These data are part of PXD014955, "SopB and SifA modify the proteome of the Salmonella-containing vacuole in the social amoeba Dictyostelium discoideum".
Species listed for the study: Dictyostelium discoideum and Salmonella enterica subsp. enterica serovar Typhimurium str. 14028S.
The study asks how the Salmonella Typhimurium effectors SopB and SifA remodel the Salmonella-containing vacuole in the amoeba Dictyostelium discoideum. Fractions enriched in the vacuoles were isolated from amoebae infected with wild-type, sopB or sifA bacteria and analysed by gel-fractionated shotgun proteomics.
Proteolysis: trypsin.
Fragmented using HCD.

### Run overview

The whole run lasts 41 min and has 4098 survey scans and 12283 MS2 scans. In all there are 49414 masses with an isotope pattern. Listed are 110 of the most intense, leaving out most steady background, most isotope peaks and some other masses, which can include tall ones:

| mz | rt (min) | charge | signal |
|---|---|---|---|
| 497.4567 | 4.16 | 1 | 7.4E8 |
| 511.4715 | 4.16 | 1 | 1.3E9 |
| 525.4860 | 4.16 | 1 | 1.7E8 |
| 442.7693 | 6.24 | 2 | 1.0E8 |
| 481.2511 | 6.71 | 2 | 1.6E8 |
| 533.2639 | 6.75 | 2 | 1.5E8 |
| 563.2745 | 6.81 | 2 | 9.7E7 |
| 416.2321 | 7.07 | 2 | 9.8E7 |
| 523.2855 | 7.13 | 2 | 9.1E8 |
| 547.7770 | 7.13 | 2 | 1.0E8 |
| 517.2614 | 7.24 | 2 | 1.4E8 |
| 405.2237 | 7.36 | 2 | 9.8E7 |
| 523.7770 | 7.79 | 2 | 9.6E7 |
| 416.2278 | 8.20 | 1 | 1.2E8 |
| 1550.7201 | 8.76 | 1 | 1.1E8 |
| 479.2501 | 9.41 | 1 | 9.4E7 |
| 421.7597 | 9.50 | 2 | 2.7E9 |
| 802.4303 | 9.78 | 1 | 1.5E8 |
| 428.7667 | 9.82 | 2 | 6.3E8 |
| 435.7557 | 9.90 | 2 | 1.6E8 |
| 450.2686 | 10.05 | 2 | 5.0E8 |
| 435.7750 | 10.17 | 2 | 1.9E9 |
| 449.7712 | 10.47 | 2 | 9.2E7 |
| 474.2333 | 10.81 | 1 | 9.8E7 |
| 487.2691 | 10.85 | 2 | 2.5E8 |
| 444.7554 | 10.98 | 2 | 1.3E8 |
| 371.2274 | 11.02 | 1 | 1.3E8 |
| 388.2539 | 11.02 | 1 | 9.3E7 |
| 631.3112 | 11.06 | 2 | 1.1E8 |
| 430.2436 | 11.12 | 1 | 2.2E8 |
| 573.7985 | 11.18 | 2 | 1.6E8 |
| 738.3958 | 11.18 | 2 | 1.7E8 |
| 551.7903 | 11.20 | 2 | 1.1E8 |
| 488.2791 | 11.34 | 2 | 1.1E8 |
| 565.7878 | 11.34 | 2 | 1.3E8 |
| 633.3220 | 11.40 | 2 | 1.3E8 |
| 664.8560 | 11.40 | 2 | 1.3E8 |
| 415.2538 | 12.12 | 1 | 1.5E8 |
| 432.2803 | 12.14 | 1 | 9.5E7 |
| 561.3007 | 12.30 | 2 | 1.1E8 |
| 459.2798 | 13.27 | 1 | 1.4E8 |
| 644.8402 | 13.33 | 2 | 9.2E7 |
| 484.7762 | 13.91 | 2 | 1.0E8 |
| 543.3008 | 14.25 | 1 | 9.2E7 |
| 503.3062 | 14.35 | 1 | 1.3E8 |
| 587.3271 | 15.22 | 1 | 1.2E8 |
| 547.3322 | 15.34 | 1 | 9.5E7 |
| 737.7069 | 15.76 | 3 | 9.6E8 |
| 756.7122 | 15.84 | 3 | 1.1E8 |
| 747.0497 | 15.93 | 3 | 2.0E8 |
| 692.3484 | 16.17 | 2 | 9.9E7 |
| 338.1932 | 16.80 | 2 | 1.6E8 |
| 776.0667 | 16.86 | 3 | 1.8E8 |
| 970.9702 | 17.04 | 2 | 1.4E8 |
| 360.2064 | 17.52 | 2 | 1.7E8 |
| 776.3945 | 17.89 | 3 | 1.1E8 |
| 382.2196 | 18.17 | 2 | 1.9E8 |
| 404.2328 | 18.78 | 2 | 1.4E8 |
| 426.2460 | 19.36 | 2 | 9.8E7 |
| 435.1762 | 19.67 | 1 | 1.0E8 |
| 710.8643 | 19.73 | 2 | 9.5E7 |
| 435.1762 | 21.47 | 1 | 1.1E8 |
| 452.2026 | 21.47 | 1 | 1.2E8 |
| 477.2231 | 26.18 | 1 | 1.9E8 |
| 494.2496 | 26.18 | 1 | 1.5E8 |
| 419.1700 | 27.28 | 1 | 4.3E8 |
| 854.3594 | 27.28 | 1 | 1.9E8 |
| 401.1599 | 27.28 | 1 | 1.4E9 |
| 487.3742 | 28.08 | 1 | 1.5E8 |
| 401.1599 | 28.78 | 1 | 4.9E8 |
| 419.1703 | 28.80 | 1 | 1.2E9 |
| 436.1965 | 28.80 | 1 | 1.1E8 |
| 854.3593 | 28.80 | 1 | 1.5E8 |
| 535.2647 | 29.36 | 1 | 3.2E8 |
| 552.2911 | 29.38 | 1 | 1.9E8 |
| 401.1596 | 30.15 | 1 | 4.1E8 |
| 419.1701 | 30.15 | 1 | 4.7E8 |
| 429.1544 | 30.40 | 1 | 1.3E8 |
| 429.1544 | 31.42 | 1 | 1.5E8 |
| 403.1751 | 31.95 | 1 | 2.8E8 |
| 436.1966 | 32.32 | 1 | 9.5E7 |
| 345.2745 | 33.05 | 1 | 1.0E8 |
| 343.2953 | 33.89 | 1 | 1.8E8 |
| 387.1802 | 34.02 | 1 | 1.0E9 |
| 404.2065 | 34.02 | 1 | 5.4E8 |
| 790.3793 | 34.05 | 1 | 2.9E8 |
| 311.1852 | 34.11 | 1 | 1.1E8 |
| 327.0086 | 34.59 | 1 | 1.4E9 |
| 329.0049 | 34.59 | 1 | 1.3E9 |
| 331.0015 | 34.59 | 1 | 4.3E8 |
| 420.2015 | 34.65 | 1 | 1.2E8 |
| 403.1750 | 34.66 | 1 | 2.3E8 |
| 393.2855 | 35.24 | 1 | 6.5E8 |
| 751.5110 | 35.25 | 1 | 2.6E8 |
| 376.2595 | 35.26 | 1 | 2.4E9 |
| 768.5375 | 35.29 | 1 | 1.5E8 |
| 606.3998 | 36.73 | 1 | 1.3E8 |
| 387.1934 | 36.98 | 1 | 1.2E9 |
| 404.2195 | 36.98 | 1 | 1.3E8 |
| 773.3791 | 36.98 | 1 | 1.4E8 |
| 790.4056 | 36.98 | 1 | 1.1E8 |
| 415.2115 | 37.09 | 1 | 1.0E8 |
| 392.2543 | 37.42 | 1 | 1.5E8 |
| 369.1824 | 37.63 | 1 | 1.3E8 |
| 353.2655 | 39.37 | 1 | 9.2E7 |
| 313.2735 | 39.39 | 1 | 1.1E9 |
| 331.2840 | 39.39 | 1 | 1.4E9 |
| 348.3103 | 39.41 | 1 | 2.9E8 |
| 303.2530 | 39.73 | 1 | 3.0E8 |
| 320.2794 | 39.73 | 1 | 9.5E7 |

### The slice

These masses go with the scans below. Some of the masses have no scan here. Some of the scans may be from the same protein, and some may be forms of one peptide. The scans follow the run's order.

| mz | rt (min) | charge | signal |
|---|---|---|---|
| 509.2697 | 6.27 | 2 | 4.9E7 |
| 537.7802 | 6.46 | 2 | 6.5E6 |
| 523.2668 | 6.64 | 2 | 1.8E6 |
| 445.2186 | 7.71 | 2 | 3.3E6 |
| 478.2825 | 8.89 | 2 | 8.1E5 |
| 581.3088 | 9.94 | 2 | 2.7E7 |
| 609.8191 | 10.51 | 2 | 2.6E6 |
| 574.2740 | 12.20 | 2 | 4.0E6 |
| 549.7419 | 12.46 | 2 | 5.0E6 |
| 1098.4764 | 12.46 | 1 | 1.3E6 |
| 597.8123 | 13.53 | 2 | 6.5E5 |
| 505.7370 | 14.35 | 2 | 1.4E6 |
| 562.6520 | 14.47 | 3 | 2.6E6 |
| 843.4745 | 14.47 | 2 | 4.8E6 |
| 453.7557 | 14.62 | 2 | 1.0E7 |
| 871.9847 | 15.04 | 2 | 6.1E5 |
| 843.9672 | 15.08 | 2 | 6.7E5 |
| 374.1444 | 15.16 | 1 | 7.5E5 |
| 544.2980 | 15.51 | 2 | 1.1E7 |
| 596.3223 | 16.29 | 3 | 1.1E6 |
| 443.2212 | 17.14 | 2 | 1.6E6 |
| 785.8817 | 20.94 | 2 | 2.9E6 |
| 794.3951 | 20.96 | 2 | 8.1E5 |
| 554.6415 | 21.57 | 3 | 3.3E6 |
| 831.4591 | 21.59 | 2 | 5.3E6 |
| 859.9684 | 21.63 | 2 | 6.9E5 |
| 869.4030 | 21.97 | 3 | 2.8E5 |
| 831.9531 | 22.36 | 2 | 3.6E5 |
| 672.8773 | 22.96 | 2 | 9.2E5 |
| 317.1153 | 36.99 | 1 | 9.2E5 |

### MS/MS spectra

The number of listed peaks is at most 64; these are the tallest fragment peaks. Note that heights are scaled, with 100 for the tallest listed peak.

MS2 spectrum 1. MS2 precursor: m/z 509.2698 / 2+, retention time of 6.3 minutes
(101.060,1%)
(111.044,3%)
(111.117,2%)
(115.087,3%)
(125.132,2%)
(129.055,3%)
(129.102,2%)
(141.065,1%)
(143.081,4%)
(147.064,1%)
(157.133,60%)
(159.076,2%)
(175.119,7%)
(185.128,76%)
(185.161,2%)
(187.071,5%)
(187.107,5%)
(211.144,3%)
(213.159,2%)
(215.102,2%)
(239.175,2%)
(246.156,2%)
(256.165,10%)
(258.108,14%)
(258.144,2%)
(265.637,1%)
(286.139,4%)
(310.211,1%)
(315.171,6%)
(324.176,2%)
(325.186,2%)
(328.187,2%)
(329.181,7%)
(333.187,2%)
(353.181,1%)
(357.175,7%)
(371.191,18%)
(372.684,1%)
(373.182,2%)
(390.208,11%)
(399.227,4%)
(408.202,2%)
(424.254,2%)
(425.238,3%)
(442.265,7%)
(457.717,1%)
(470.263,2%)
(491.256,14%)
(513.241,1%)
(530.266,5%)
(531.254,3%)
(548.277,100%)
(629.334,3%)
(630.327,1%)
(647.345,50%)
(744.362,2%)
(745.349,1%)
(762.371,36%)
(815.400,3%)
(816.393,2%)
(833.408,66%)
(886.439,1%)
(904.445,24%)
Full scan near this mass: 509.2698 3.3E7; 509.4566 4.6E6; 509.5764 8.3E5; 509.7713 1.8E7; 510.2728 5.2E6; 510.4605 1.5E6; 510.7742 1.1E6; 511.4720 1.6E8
Ranking:
* LAADVGTGSAR (confidence 99%)
Labelled peaks:
175.119  y1
246.156  y2
333.187  y3
390.208  y4
491.256  y5
548.277  y6
647.345  y7
324.176  y7(2+)
762.371  y8
833.408  y9
904.445  y10
185.128  b2
256.165  b3
371.191  b4
470.263  b5
373.182  y4-NH3
530.266  y6-H2O
531.254  y6-NH3
265.637  y6-H2O(2+)
629.334  y7-H2O
315.171  y7-H2O(2+)
744.362  y8-H2O
745.349  y8-NH3
372.684  y8-H2O(2+)
815.400  y9-H2O
408.202  y9-H2O(2+)
886.439  y10-H2O
353.181  b4-H2O
157.133  a2
442.265  a5
115.087  internal AA-CO
141.065  internal GT-H2O
143.081  internal AA
159.076  internal GT
187.071  internal AD
187.107  internal DV-CO
215.102  internal DV
258.108  internal AAD
258.144  internal VGT
286.139  internal ADV
357.175  internal AADV

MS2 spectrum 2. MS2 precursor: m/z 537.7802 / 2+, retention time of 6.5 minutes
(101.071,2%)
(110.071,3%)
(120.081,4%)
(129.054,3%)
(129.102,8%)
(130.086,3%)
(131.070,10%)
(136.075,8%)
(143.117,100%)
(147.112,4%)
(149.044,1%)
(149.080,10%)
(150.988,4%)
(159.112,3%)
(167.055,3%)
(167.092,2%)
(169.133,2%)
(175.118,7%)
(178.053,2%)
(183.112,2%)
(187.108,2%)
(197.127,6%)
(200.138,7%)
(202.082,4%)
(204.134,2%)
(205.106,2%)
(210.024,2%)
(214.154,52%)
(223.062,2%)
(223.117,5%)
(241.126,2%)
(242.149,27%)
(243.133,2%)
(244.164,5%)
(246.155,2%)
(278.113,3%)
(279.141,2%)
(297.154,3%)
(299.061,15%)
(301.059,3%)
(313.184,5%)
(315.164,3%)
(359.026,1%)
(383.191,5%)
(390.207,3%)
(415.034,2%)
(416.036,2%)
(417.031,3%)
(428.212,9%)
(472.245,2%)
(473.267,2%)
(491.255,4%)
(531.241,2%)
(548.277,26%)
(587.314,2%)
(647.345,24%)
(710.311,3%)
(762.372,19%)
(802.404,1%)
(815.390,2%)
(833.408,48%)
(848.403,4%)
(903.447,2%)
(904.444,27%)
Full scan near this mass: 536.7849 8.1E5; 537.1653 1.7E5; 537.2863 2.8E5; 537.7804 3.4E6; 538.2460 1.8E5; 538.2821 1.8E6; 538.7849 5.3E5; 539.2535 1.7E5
Relative to scan 1, the neutral mass is about 57.02 Da heavier. Shared peaks include that scan's y2, y4, y5, y6, y7, y8, y9 and y10. Shifted by that mass: scan 1's b2 to 242.149, b3 to 313.184, b4 to 428.212.
Ranking:
* (+57.02)-LAADVGTGSAR (confidence 85%)
Labelled peaks:
175.118  y1
246.155  y2
390.207  y4
491.255  y5
548.277  y6
647.345  y7
762.372  y8
833.408  y9
904.444  y10
242.149  b2
313.184  b3
428.212  b4
815.390  y9-H2O
143.117  a1
214.154  a2
315.164  internal VGTG

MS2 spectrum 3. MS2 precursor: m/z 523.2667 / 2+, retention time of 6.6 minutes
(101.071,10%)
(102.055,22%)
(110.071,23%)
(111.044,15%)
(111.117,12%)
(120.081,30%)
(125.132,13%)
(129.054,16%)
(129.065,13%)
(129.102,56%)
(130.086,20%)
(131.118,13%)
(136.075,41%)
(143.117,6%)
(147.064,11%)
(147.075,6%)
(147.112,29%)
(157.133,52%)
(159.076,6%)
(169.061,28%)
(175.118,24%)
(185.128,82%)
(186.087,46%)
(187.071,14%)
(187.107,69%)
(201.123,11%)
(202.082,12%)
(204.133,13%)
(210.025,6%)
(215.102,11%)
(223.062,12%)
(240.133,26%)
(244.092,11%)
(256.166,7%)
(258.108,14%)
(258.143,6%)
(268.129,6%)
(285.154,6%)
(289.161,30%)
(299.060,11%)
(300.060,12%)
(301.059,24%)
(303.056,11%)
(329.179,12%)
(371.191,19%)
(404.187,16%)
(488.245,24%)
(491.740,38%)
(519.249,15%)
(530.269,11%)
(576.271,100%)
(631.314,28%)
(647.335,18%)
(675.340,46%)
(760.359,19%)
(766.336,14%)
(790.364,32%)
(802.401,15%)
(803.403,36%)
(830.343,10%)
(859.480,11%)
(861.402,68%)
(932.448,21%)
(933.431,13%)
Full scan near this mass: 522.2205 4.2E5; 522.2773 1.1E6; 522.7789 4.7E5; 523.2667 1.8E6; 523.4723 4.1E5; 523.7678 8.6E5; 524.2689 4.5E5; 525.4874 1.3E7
Compared with scan 1, the neutral mass is about 27.99 Da heavier. Recurring here: scan 1's b2, b3, b4 and y1. Moved by the same mass: scan 1's y5 to 519.249, y6 to 576.271, y7 to 675.340, y8 to 790.364, y9 to 861.402.
Ranking:
* LAADVGTGS(+27.99)AR (confidence 60%)
* LAADVGT(+27.99)GSAR (confidence 25%)
Localization is not certain.
Labelled peaks for the leading candidate:
175.118  y1
519.249  y5
576.271  y6
675.340  y7
790.364  y8
861.402  y9
932.448  y10
185.128  b2
256.166  b3
371.191  b4
157.133  a2
240.133  internal VGT-H2O
244.092  internal GS(+27.99)A
258.108  internal AAD
258.143  internal VGT

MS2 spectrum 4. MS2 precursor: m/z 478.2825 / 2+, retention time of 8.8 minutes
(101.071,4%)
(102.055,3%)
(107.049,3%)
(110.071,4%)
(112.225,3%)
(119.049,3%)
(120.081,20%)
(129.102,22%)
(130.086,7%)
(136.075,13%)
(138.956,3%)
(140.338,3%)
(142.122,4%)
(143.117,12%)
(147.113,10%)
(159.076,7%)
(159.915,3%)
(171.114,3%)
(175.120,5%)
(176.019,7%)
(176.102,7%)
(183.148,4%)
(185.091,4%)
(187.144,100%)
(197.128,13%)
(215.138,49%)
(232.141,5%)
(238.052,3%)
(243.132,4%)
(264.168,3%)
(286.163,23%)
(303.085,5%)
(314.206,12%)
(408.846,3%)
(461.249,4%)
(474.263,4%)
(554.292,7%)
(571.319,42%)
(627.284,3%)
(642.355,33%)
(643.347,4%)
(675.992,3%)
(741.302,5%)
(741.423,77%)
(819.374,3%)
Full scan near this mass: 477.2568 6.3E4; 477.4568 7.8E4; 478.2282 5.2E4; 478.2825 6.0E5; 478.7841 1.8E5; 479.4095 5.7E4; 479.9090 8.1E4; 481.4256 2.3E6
Ranking:
* TIVAPIE(+57.02)R (confidence 70%)
Labelled peaks:
175.120  y1
474.263  y3
571.319  y4
286.163  y4(2+)
642.355  y5
741.423  y6
215.138  b2
314.206  b3
554.292  y4-NH3
197.128  b2-H2O
187.144  a2
143.117  internal VA-CO
171.114  internal VA

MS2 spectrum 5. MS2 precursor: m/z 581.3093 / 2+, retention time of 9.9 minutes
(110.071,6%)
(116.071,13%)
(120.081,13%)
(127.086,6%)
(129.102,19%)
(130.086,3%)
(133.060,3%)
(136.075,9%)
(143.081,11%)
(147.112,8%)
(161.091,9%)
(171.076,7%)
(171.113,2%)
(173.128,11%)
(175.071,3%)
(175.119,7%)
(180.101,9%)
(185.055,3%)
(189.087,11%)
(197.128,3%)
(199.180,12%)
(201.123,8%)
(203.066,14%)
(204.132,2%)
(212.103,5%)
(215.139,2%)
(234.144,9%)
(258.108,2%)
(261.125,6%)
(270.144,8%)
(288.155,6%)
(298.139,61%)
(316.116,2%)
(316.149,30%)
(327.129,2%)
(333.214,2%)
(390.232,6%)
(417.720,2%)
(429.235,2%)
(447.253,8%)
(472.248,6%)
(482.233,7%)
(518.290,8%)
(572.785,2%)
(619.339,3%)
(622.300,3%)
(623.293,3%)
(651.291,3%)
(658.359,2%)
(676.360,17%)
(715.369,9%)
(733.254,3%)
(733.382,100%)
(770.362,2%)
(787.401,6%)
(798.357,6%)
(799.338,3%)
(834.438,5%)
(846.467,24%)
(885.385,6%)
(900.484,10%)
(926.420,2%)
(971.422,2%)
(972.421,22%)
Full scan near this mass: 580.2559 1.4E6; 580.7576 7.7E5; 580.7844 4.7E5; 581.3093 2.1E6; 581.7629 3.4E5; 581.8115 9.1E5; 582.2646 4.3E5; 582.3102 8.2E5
Ranking:
* DSLIGGTAGGVSK (confidence 99%)
Labelled peaks:
147.112  y1
234.144  y2
333.214  y3
390.232  y4
447.253  y5
518.290  y6
619.339  y7
676.360  y8
733.382  y9
846.467  y10
203.066  b2
316.149  b3
429.235  b4
715.369  b8
129.102  y1-H2O
130.086  y1-NH3
658.359  y8-H2O
185.055  b2-H2O
298.139  b3-H2O
175.071  a2
288.155  a3
572.785  prec-NH3(2+)
171.113  internal IG
173.128  internal SL-CO
201.123  internal SL

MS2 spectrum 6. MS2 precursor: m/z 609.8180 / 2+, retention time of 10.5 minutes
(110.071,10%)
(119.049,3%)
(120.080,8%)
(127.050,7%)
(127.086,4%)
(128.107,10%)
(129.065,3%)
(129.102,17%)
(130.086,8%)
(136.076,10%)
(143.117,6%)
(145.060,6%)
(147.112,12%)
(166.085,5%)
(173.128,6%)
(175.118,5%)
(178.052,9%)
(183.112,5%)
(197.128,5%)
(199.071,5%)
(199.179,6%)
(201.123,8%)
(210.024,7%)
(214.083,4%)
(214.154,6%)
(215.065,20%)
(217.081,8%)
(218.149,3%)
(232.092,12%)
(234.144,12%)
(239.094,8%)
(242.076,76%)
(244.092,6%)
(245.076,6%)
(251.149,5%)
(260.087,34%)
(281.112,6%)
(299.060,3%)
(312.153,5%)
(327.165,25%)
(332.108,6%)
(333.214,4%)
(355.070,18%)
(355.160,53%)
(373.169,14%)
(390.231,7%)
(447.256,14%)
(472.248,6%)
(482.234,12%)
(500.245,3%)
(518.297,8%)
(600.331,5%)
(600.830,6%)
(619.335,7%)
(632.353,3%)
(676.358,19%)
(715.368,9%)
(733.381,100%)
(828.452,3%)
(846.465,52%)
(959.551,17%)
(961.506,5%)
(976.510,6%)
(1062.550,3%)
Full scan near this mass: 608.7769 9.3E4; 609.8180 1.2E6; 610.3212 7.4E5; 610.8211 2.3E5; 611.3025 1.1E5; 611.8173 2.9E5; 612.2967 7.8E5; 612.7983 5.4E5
Ranking:
* (+57.02)-DSLIGGTAGGVSK (confidence 50%)
* D(+57.02)SLIGGTAGGVSK (confidence 25%)
Localization is not certain.
Labelled peaks for the leading candidate:
147.112  y1
234.144  y2
333.214  y3
390.231  y4
447.256  y5
518.297  y6
619.335  y7
676.358  y8
733.381  y9
846.465  y10
959.551  y11
260.087  b2
373.169  b3
129.102  y1-H2O
130.086  y1-NH3
715.368  y9-H2O
828.452  y10-H2O
242.076  b2-H2O
355.160  b3-H2O
145.060  a1
232.092  a2
129.065  internal AG
173.128  internal SL-CO
183.112  internal SL-H2O
201.123  internal SL

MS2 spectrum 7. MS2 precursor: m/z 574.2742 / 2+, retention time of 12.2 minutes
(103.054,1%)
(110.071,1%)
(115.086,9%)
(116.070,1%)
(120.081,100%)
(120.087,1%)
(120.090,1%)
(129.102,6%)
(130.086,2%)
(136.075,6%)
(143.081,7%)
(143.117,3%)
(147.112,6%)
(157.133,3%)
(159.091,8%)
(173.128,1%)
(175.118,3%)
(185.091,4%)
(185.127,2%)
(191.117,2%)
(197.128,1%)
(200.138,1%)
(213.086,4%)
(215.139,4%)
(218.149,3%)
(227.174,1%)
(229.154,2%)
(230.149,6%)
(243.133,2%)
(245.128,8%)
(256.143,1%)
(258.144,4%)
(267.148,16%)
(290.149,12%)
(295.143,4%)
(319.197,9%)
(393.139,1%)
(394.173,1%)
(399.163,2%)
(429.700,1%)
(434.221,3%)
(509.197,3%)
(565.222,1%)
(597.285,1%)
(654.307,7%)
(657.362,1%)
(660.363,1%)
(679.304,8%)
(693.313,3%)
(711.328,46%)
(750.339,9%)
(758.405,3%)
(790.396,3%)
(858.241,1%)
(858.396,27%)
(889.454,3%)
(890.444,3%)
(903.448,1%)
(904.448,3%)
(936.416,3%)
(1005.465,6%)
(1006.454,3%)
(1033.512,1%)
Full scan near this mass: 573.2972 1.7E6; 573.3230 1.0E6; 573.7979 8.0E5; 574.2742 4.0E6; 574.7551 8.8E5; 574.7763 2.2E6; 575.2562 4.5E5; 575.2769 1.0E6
Ranking:
* AAFFGGYDTAK (confidence 99%)
Labelled peaks:
147.112  y1
218.149  y2
319.197  y3
434.221  y4
597.285  y5
654.307  y6
711.328  y7
858.396  y8
429.700  y8(2+)
1005.465  y9
143.081  b2
290.149  b3
129.102  y1-H2O
130.086  y1-NH3
200.138  y2-H2O
693.313  y7-H2O
115.086  a2
267.148  internal FF-CO
295.143  internal FF
393.139  internal GGYD
120.081  immonium F
136.075  immonium Y
Likely interfering peptide: DPWAGIDC(+57.02)SK (2+), giving b2 213.086, y3 394.173, b3 399.163, y4 509.197, y6 679.304, y7 750.339, y8 936.416

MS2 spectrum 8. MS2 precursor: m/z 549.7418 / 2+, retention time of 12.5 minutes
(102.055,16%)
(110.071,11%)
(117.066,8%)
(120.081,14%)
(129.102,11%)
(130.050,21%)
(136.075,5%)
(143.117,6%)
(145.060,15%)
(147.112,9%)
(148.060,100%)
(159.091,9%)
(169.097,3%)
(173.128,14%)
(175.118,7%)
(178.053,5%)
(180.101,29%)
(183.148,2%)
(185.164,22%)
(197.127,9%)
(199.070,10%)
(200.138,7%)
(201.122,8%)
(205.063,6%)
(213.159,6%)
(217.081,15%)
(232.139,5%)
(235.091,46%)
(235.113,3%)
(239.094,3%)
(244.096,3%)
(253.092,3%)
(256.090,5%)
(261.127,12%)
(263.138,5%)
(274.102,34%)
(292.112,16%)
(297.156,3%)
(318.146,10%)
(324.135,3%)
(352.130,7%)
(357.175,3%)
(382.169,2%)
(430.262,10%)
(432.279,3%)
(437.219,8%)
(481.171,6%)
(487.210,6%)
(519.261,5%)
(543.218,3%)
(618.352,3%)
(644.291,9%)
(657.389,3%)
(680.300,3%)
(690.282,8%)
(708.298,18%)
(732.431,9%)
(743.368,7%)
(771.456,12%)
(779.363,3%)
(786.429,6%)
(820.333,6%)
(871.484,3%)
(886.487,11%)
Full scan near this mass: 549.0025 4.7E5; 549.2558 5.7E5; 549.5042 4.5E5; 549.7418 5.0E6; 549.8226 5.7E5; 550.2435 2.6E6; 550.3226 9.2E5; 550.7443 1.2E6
Ranking:
* LM(+15.99)GFEGGVGSE (confidence 99%)
Labelled peaks:
148.060  y1
235.091  y2
292.112  y3
261.127  b2
318.146  b3
708.298  b7
130.050  y1-H2O
217.081  y2-H2O
274.102  y3-H2O
487.210  y6-H2O
197.127  b2-CH4SO
690.282  b7-H2O
743.368  b8-CH4SO
680.300  a7
117.066  internal GS-CO
145.060  internal GS
205.063  internal M(+15.99)G
352.130  internal M(+15.99)GF
481.171  internal M(+15.99)GFE
102.055  immonium E
120.081  immonium F

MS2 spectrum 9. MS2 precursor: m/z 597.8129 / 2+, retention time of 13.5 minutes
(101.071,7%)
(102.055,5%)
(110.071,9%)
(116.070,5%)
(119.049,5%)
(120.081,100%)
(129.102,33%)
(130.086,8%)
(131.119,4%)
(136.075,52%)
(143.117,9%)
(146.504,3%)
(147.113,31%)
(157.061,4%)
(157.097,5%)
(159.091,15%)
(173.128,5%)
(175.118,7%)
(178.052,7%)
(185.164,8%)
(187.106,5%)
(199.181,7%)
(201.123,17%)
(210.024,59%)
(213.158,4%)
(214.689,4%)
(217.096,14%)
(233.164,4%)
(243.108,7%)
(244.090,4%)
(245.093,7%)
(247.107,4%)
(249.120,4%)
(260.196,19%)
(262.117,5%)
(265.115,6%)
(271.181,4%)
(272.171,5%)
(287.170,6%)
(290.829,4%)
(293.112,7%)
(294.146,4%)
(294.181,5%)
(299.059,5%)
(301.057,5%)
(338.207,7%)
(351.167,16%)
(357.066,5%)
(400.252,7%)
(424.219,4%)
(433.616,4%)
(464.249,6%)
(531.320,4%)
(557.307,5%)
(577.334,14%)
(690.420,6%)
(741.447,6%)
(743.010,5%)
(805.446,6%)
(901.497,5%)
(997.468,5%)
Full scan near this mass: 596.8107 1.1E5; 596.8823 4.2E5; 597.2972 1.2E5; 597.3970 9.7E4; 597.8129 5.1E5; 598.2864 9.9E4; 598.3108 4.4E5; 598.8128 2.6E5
Ranking:
* FNQDLLLGM(+15.99)K (confidence 99%)
Labelled peaks:
147.113  y1
294.146  y2
351.167  y3
464.249  y4
577.334  y5
690.420  y6
805.446  y7
262.117  b2
129.102  y1-H2O
130.086  y1-NH3
287.170  y3-CH4SO
400.252  y4-CH4SO
741.447  y7-CH4SO
245.093  b2-NH3
101.071  immonium Q
120.081  immonium F

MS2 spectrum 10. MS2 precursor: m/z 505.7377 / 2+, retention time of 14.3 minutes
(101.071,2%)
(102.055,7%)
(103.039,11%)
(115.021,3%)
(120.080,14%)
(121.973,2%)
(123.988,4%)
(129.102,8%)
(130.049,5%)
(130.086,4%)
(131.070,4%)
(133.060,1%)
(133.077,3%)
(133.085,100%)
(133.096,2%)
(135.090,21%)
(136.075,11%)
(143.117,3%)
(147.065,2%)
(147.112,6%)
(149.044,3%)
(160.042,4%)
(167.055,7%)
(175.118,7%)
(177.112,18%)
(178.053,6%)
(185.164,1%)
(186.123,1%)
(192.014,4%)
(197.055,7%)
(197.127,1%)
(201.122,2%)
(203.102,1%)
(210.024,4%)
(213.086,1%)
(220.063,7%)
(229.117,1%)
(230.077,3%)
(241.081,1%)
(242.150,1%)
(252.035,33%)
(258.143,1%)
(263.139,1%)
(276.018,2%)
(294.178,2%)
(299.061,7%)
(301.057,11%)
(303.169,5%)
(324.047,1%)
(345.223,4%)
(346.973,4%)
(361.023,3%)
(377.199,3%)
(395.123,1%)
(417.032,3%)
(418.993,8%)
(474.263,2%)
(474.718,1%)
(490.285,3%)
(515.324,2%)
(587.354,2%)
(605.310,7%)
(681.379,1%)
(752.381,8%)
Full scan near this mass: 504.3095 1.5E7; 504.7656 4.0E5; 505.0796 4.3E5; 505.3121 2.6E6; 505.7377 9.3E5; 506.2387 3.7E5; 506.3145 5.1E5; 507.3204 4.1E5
Ranking: none found

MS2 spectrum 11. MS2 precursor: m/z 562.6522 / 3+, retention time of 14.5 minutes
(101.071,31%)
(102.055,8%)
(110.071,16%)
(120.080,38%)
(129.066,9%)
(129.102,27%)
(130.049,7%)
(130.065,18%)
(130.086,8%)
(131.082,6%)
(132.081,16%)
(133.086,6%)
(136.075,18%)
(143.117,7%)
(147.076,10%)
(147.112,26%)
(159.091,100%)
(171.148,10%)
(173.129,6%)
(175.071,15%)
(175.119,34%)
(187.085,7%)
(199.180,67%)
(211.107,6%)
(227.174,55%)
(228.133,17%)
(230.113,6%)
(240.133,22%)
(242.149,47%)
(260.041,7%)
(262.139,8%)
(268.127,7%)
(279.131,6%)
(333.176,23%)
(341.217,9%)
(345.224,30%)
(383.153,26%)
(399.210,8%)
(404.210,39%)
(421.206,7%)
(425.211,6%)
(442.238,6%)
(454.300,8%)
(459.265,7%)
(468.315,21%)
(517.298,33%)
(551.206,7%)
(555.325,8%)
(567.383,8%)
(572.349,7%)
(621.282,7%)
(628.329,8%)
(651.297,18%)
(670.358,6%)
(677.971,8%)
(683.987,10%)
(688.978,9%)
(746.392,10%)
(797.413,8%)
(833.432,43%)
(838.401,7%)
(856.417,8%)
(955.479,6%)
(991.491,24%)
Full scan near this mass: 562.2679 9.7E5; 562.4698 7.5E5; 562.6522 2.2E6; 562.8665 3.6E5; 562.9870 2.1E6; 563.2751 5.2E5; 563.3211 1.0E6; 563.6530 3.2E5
Ranking:
* LLLQVQSASTQIAADK (confidence 99%)
Labelled peaks:
147.112  y1
262.139  y2
333.176  y3
404.210  y4
517.298  y5
746.392  y7
833.432  y8
991.491  y10
227.174  b2
468.315  b4
567.383  b5
129.102  y1-H2O
130.086  y1-NH3
628.329  y6-NH3
199.180  a2
341.217  internal LQV
454.300  internal LLQV
101.071  immonium Q

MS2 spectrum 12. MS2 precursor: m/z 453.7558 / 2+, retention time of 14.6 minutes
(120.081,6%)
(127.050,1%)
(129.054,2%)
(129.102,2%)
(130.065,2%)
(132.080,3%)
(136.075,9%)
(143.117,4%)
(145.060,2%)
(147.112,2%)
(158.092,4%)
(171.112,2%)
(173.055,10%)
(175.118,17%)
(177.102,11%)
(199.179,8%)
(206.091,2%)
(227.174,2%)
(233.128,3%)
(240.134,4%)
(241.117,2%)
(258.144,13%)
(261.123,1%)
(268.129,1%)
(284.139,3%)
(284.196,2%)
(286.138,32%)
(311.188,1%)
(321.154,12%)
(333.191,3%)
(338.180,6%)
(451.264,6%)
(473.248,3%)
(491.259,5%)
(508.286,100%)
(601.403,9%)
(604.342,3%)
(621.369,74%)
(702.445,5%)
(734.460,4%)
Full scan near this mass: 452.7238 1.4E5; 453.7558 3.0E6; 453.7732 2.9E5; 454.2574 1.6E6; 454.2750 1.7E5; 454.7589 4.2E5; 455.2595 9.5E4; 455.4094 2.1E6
Ranking:
* DGLIGLYR (confidence 99%)
Labelled peaks:
175.118  y1
338.180  y2
451.264  y3
508.286  y4
621.369  y5
311.188  y5(2+)
734.460  y6
173.055  b2
286.138  b3
158.092  y1-NH3
321.154  y2-NH3
491.259  y4-NH3
604.342  y5-NH3
268.129  b3-H2O
145.060  a2
258.144  a3
143.117  internal GL-CO
171.112  internal GL
199.179  internal LI-CO
227.174  internal LI
284.196  internal GLI
136.075  immonium Y

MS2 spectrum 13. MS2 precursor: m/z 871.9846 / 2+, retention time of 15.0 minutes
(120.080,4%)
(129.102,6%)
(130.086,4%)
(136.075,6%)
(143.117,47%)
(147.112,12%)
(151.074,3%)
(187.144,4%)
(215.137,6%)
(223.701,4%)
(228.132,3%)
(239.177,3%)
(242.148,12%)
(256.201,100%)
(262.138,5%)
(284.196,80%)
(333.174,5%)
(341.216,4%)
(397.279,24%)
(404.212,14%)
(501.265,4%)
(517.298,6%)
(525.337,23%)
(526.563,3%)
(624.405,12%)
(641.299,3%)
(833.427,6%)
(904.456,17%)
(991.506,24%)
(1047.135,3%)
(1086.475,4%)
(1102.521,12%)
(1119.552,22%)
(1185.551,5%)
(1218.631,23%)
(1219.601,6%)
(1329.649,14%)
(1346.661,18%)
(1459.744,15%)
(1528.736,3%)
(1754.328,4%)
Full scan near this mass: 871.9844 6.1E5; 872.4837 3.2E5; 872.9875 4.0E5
Against scan 11, this peptide measures about 57.02 Da heavier. Shared peaks include scan 11's y1, y2, y3, y4, y5, y8 and y10. Moved by the same mass: that scan's b2 to 284.196, b4 to 525.337, b5 to 624.405.
Ranking:
* (+57.02)-LLLQVQSASTQIAADK (confidence 70%)
Labelled peaks:
147.112  y1
262.138  y2
333.174  y3
404.212  y4
517.298  y5
833.427  y8
904.456  y9
991.506  y10
1119.552  y11
1218.631  y12
284.196  b2
397.279  b3
525.337  b4
624.405  b5
129.102  y1-H2O
130.086  y1-NH3
1102.521  y11-NH3
1329.649  y13-NH3
143.117  a1
256.201  a2
228.132  internal QV
242.148  internal LQ
341.216  internal LQV

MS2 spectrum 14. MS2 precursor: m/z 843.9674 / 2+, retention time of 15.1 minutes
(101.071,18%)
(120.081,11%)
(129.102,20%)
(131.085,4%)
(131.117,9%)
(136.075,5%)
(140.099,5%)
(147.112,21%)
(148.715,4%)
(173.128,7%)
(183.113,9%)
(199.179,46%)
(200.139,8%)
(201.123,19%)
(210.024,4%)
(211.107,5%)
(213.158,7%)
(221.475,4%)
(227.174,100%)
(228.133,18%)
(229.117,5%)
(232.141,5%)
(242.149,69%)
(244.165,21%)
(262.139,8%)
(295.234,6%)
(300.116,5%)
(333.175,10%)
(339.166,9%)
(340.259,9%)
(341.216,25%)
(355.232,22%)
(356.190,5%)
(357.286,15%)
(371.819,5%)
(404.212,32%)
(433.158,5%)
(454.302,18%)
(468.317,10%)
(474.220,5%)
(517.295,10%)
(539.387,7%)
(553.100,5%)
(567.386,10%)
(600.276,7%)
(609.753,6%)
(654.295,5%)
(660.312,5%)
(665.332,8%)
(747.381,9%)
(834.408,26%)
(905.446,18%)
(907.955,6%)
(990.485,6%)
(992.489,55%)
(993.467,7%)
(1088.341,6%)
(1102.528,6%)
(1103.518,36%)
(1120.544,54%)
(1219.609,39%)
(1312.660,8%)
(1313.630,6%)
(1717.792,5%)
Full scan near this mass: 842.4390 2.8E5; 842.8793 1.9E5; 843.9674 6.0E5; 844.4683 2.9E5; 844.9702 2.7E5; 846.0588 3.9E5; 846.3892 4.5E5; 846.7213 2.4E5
Against scan 11, this peptide measures about 0.99 Da heavier. Recurring here: scan 11's b2, b4, b5, y1, y2, y3, y4 and y5. Shifted by that mass: that scan's y7 to 747.381, y8 to 834.408, y10 to 992.489.
Ranking:
* LLLQVQSASTQ(+0.98)IAADK (confidence 98%)
Labelled peaks:
147.112  y1
262.139  y2
333.175  y3
404.212  y4
517.295  y5
747.381  y7
834.408  y8
905.446  y9
992.489  y10
1120.544  y11
1219.609  y12
227.174  b2
340.259  b3
468.317  b4
567.386  b5
129.102  y1-H2O
1102.528  y11-H2O
1103.518  y11-NH3
665.332  y13-H2O(2+)
199.179  a2
539.387  a5
200.139  internal QV-CO
228.133  internal QV
242.149  internal LQ
341.216  internal LQV
355.232  internal LLQ
356.190  internal QVQ
454.302  internal LLQV
101.071  immonium Q

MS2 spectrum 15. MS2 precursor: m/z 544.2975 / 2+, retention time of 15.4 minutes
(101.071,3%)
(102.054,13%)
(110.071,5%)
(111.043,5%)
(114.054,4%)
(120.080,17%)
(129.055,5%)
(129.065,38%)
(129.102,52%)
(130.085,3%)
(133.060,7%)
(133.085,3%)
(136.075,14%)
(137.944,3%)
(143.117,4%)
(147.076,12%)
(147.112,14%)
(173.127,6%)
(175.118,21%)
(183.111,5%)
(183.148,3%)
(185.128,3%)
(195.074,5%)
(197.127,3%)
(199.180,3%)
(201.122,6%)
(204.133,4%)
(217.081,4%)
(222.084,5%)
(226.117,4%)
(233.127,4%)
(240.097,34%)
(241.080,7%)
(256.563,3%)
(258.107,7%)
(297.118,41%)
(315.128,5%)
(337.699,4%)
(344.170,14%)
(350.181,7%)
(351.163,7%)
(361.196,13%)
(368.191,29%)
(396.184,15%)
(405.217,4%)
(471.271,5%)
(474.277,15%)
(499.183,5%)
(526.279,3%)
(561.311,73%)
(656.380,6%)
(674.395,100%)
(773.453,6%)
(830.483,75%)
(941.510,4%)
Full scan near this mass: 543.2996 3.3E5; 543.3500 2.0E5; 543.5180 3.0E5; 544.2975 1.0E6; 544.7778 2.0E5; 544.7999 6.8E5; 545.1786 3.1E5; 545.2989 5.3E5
Ranking:
* EQGVISLWR (confidence 99%)
Labelled peaks:
175.118  y1
361.196  y2
474.277  y3
561.311  y4
674.395  y5
337.699  y5(2+)
773.453  y6
830.483  y7
258.107  b2
315.128  b3
344.170  y2-NH3
656.380  y5-H2O
941.510  y8-NH3
240.097  b2-H2O
241.080  b2-NH3
297.118  b3-H2O
396.184  b4-H2O
102.054  a1
173.127  internal IS-CO
183.111  internal IS-H2O
201.122  internal IS
101.071  immonium Q

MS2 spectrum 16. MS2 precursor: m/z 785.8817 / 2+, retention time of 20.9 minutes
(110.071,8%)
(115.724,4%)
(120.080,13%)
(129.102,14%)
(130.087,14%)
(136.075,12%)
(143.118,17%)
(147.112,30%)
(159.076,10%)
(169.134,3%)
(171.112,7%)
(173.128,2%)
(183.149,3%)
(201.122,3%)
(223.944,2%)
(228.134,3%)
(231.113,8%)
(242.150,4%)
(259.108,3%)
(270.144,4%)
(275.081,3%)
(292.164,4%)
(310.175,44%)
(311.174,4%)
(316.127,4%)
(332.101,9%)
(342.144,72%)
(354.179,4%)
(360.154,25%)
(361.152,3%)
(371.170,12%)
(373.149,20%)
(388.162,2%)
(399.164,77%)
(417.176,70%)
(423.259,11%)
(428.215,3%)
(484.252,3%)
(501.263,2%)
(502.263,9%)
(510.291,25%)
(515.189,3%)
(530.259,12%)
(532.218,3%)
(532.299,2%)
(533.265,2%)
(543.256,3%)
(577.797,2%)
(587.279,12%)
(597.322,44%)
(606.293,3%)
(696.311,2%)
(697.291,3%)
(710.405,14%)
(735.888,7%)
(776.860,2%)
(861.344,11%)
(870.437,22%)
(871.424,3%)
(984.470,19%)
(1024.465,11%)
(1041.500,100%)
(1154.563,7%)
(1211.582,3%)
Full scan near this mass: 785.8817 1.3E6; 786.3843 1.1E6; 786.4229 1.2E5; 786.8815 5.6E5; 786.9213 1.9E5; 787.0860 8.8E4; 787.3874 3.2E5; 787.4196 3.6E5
Ranking:
* (-17.03)-QFTGLGNC(+57.02)ISSIYK (confidence 99%)
Labelled peaks:
147.112  y1
310.175  y2
423.259  y3
510.291  y4
597.322  y5
710.405  y6
870.437  y7
984.470  y8
1041.500  y9
577.797  y10(2+)
259.108  b2
360.154  b3
417.176  b4
530.259  b5
587.279  b6
129.102  y1-H2O
130.087  y1-NH3
292.164  y2-H2O
1024.465  y9-NH3
342.144  b3-H2O
399.164  b4-H2O
231.113  a2
502.263  a5
143.118  internal GL-CO
159.076  internal TG
171.112  internal GL
173.128  internal IS-CO
201.122  internal IS
228.134  internal GLG
275.081  internal NC(+57.02)
332.101  internal GNC(+57.02)
361.152  internal C(+57.02)IS
388.162  internal NC(+57.02)I
120.080  immonium F
136.075  immonium Y

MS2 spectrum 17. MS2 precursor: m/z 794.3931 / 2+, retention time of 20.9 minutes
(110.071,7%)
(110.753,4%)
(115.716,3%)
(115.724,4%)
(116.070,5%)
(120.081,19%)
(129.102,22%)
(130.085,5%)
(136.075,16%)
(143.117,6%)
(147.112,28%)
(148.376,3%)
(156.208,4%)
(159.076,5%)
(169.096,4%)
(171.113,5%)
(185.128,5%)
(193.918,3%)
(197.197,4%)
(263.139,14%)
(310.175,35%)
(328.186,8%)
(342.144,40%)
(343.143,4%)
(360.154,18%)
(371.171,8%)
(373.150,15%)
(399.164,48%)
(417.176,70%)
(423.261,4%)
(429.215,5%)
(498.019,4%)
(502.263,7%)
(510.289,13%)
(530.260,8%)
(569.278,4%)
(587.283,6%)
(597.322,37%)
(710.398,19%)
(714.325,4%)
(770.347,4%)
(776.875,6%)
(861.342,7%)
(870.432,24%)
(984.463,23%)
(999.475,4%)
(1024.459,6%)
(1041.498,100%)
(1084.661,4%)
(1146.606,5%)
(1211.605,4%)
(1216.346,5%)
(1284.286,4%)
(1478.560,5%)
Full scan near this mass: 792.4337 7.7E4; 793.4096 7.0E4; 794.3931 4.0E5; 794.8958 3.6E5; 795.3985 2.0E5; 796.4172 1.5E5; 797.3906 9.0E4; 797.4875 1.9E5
Against scan 16, this peptide measures about 17.02 Da heavier. Recurring here: scan 16's y1, y2, y3, y4, y5, y6, y7 and y9.
Ranking:
* QFTGLGNC(+57.02)ISSIYK (confidence 99%)
Labelled peaks:
147.112  y1
310.175  y2
423.261  y3
510.289  y4
597.322  y5
710.398  y6
870.432  y7
1041.498  y9
1211.605  y11
129.102  y1-H2O
130.085  y1-NH3
1024.459  y9-NH3
569.278  y10-NH3(2+)
360.154  b3-NH3
417.176  b4-NH3
530.260  b5-NH3
587.283  b6-NH3
861.342  b8-NH3
143.117  internal GL-CO
159.076  internal TG
171.113  internal GL
120.081  immonium F
136.075  immonium Y

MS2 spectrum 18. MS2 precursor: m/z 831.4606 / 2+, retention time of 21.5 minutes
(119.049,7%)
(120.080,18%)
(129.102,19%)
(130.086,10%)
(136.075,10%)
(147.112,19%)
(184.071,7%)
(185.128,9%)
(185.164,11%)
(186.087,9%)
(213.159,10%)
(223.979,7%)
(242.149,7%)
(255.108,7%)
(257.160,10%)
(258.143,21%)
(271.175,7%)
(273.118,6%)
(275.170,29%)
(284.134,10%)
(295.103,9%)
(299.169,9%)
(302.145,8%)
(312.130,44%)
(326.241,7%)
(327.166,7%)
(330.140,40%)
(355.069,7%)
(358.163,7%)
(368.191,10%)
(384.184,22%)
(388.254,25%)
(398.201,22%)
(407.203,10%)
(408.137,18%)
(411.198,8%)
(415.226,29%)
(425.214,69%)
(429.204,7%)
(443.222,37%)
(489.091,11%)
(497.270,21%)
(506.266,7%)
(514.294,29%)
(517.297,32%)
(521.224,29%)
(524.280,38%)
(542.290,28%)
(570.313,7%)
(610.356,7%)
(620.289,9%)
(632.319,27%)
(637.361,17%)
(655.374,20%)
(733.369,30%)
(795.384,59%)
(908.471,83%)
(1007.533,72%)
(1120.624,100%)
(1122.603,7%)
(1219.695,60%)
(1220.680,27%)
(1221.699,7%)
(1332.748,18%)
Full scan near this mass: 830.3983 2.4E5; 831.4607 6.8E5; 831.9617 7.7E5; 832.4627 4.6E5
Ranking:
* GSGGALVLVIYDEIQK (confidence 98%)
Labelled peaks:
147.112  y1
275.170  y2
388.254  y3
517.297  y4
632.319  y5
795.384  y6
908.471  y7
1007.533  y8
1120.624  y9
1219.695  y10
610.356  y10(2+)
330.140  b5
443.222  b6
542.290  b7
655.374  b8
129.102  y1-H2O
130.086  y1-NH3
257.160  y2-H2O
258.143  y2-NH3
184.071  b3-H2O
312.130  b5-H2O
425.214  b6-H2O
524.280  b7-H2O
637.361  b8-H2O
302.145  a5
415.226  a6
514.294  a7
185.128  internal AL
185.164  internal LV-CO
186.087  internal GGA
213.159  internal LV
242.149  internal IQ
273.118  internal SGGA
299.169  internal GGAL
326.241  internal LVL
408.137  internal YDE
521.224  internal IYDE
136.075  immonium Y

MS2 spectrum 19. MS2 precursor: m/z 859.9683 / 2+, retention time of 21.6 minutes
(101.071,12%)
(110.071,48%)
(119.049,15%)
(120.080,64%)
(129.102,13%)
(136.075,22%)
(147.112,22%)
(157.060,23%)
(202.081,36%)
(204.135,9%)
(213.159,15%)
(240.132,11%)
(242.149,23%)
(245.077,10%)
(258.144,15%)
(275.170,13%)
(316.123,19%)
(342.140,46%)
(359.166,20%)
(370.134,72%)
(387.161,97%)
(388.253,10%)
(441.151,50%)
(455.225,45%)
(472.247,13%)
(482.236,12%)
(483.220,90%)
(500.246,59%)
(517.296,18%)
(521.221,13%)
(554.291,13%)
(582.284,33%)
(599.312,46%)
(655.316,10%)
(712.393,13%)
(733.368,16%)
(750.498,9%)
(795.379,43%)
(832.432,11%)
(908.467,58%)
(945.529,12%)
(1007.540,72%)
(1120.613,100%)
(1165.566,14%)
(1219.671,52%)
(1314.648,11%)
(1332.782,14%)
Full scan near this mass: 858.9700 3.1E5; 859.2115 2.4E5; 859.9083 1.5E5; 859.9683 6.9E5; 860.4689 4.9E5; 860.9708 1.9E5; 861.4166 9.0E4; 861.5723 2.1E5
Ranking: no reliable match

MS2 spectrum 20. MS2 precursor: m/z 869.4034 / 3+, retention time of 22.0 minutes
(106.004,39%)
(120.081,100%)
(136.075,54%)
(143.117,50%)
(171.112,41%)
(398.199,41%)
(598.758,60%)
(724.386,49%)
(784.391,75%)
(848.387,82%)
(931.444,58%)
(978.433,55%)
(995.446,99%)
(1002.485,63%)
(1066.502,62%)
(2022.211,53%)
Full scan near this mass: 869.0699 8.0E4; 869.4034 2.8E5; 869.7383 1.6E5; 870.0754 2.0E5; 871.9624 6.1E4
Ranking:
* SPNSVEFFSNSPFVAFGGPDSM(+15.99)IR picked at isotope +1 (confidence 45%)
* SPNSVEFFSN(+0.98)SPFVAFGGPDSM(+15.99)IR (confidence 10%)
* SPN(+0.98)SVEFFSNSPFVAFGGPDSM(+15.99)IR (confidence 5%)
The extra dalton could be deamidation or an isotope peak.
Labelled peaks for the leading candidate:
848.387  y8
1066.502  y10
995.446  b9
784.391  y8-CH4SO
978.433  b9-NH3
143.117  internal VA-CO
171.112  internal VA
120.081  immonium F

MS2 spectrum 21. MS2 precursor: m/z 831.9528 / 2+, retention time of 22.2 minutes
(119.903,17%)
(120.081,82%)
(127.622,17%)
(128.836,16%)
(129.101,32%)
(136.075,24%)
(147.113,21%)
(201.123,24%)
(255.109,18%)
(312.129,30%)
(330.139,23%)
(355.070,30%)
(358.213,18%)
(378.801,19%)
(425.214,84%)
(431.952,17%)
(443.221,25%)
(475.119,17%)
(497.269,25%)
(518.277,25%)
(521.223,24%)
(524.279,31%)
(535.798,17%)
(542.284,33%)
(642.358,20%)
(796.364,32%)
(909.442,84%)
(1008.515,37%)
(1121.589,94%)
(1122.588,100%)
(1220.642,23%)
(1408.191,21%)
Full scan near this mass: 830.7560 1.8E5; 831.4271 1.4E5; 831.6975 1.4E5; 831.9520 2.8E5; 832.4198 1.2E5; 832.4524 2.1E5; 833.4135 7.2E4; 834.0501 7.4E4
Compared with scan 18, the neutral mass is about 0.98 Da heavier. The peaks in common include scan 18's b5, b6, b7 and y1. Moved by the same mass: that scan's y4 to 518.277, y6 to 796.364, y7 to 909.442, y8 to 1008.515, y9 to 1121.589.
Ranking:
* GSGGALVLVIYDEIQ(+0.98)K (confidence 95%)
Labelled peaks:
147.113  y1
518.277  y4
796.364  y6
909.442  y7
1008.515  y8
1121.589  y9
330.139  b5
443.221  b6
542.284  b7
129.101  y1-H2O
312.129  b5-H2O
425.214  b6-H2O
524.279  b7-H2O
521.223  internal IYDE
136.075  immonium Y
1122.588  y9+i

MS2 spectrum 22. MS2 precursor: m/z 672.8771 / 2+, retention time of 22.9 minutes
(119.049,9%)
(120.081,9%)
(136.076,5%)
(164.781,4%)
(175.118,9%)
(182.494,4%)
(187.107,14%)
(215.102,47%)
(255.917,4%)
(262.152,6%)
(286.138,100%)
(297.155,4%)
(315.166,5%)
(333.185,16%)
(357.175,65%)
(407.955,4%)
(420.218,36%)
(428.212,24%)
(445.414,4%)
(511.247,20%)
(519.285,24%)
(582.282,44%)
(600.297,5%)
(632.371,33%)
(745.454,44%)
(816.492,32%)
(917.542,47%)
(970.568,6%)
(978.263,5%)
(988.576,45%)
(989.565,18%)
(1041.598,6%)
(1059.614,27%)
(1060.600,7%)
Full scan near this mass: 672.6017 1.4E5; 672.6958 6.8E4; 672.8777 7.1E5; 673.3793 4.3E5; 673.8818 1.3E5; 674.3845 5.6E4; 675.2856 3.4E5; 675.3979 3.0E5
Ranking:
* NELATAISLVGTR (confidence 55%)
* NELTAAISLVGTR (confidence 20%)
The order of two neighbouring residues is in doubt.
Labelled peaks for the leading candidate:
175.118  y1
333.185  y3
632.371  y6
745.454  y7
816.492  y8
917.542  y9
988.576  y10
357.175  b3
428.212  b4
600.297  b6
970.568  y10-H2O
511.247  b5-H2O
582.282  b6-H2O

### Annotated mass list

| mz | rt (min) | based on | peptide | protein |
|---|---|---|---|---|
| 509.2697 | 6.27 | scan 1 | LAADVGTGSAR | ancA |
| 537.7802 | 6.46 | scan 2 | (+57.02)-LAADVGTGSAR | ancA |
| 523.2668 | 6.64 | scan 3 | LAADVGTGS(+27.99)AR (site uncertain) | ancA |
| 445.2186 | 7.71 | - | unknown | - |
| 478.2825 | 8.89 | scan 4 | TIVAPIE(+57.02)R (uncertain) | ancA, if the peptide is right |
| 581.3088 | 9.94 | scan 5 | DSLIGGTAGGVSK | ancA |
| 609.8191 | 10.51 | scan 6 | (+57.02)-DSLIGGTAGGVSK (only a guess) | ancA, if the peptide is right |
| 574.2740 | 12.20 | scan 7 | AAFFGGYDTAK | ancA |
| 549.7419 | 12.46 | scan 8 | LM(+15.99)GFEGGVGSE | ancA |
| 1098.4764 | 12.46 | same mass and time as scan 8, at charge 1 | LM(+15.99)GFEGGVGSE | ancA |
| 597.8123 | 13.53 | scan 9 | FNQDLLLGM(+15.99)K | tstF |
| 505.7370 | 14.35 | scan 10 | unknown | - |
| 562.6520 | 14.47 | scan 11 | LLLQVQSASTQIAADK | ancA |
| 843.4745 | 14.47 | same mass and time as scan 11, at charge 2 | LLLQVQSASTQIAADK | ancA |
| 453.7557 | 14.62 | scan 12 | DGLIGLYR | ancA |
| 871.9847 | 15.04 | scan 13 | (+57.02)-LLLQVQSASTQIAADK (uncertain) | ancA, if the peptide is right |
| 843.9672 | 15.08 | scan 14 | LLLQVQSASTQ(+0.98)IAADK | ancA |
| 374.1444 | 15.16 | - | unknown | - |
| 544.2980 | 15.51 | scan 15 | EQGVISLWR | ancA |
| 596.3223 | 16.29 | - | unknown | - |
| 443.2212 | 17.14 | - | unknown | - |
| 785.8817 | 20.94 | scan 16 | (-17.03)-QFTGLGNC(+57.02)ISSIYK | ancA |
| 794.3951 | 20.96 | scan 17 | QFTGLGNC(+57.02)ISSIYK | ancA |
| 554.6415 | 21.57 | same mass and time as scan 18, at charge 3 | GSGGALVLVIYDEIQK | ancA |
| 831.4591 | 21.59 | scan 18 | GSGGALVLVIYDEIQK | ancA |
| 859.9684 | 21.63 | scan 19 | unknown | - |
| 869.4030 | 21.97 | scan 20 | SPNSVEFFSNSPFVAFGGPDSM(+15.99)IR picked at isotope +1 (only a guess) | tstF, if the peptide is right |
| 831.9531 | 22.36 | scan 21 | GSGGALVLVIYDEIQ(+0.98)K | ancA |
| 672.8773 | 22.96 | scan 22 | NELATAISLVGTR (uncertain) | - |
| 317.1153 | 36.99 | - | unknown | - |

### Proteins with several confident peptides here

- Scans 1, 2, 3, 5, 7, 8, 11, 12, 14, 15, 16, 17, 18 and 21: 9 peptides of Mitochondrial substrate carrier family protein ancA (ancA, O97470). These scans cover residues 15-27, 38-53, 68-76, 144-168, 170-177, 191-201 and 283-309 of its 309 residues. Scans 4, 6 and 13 may belong here too.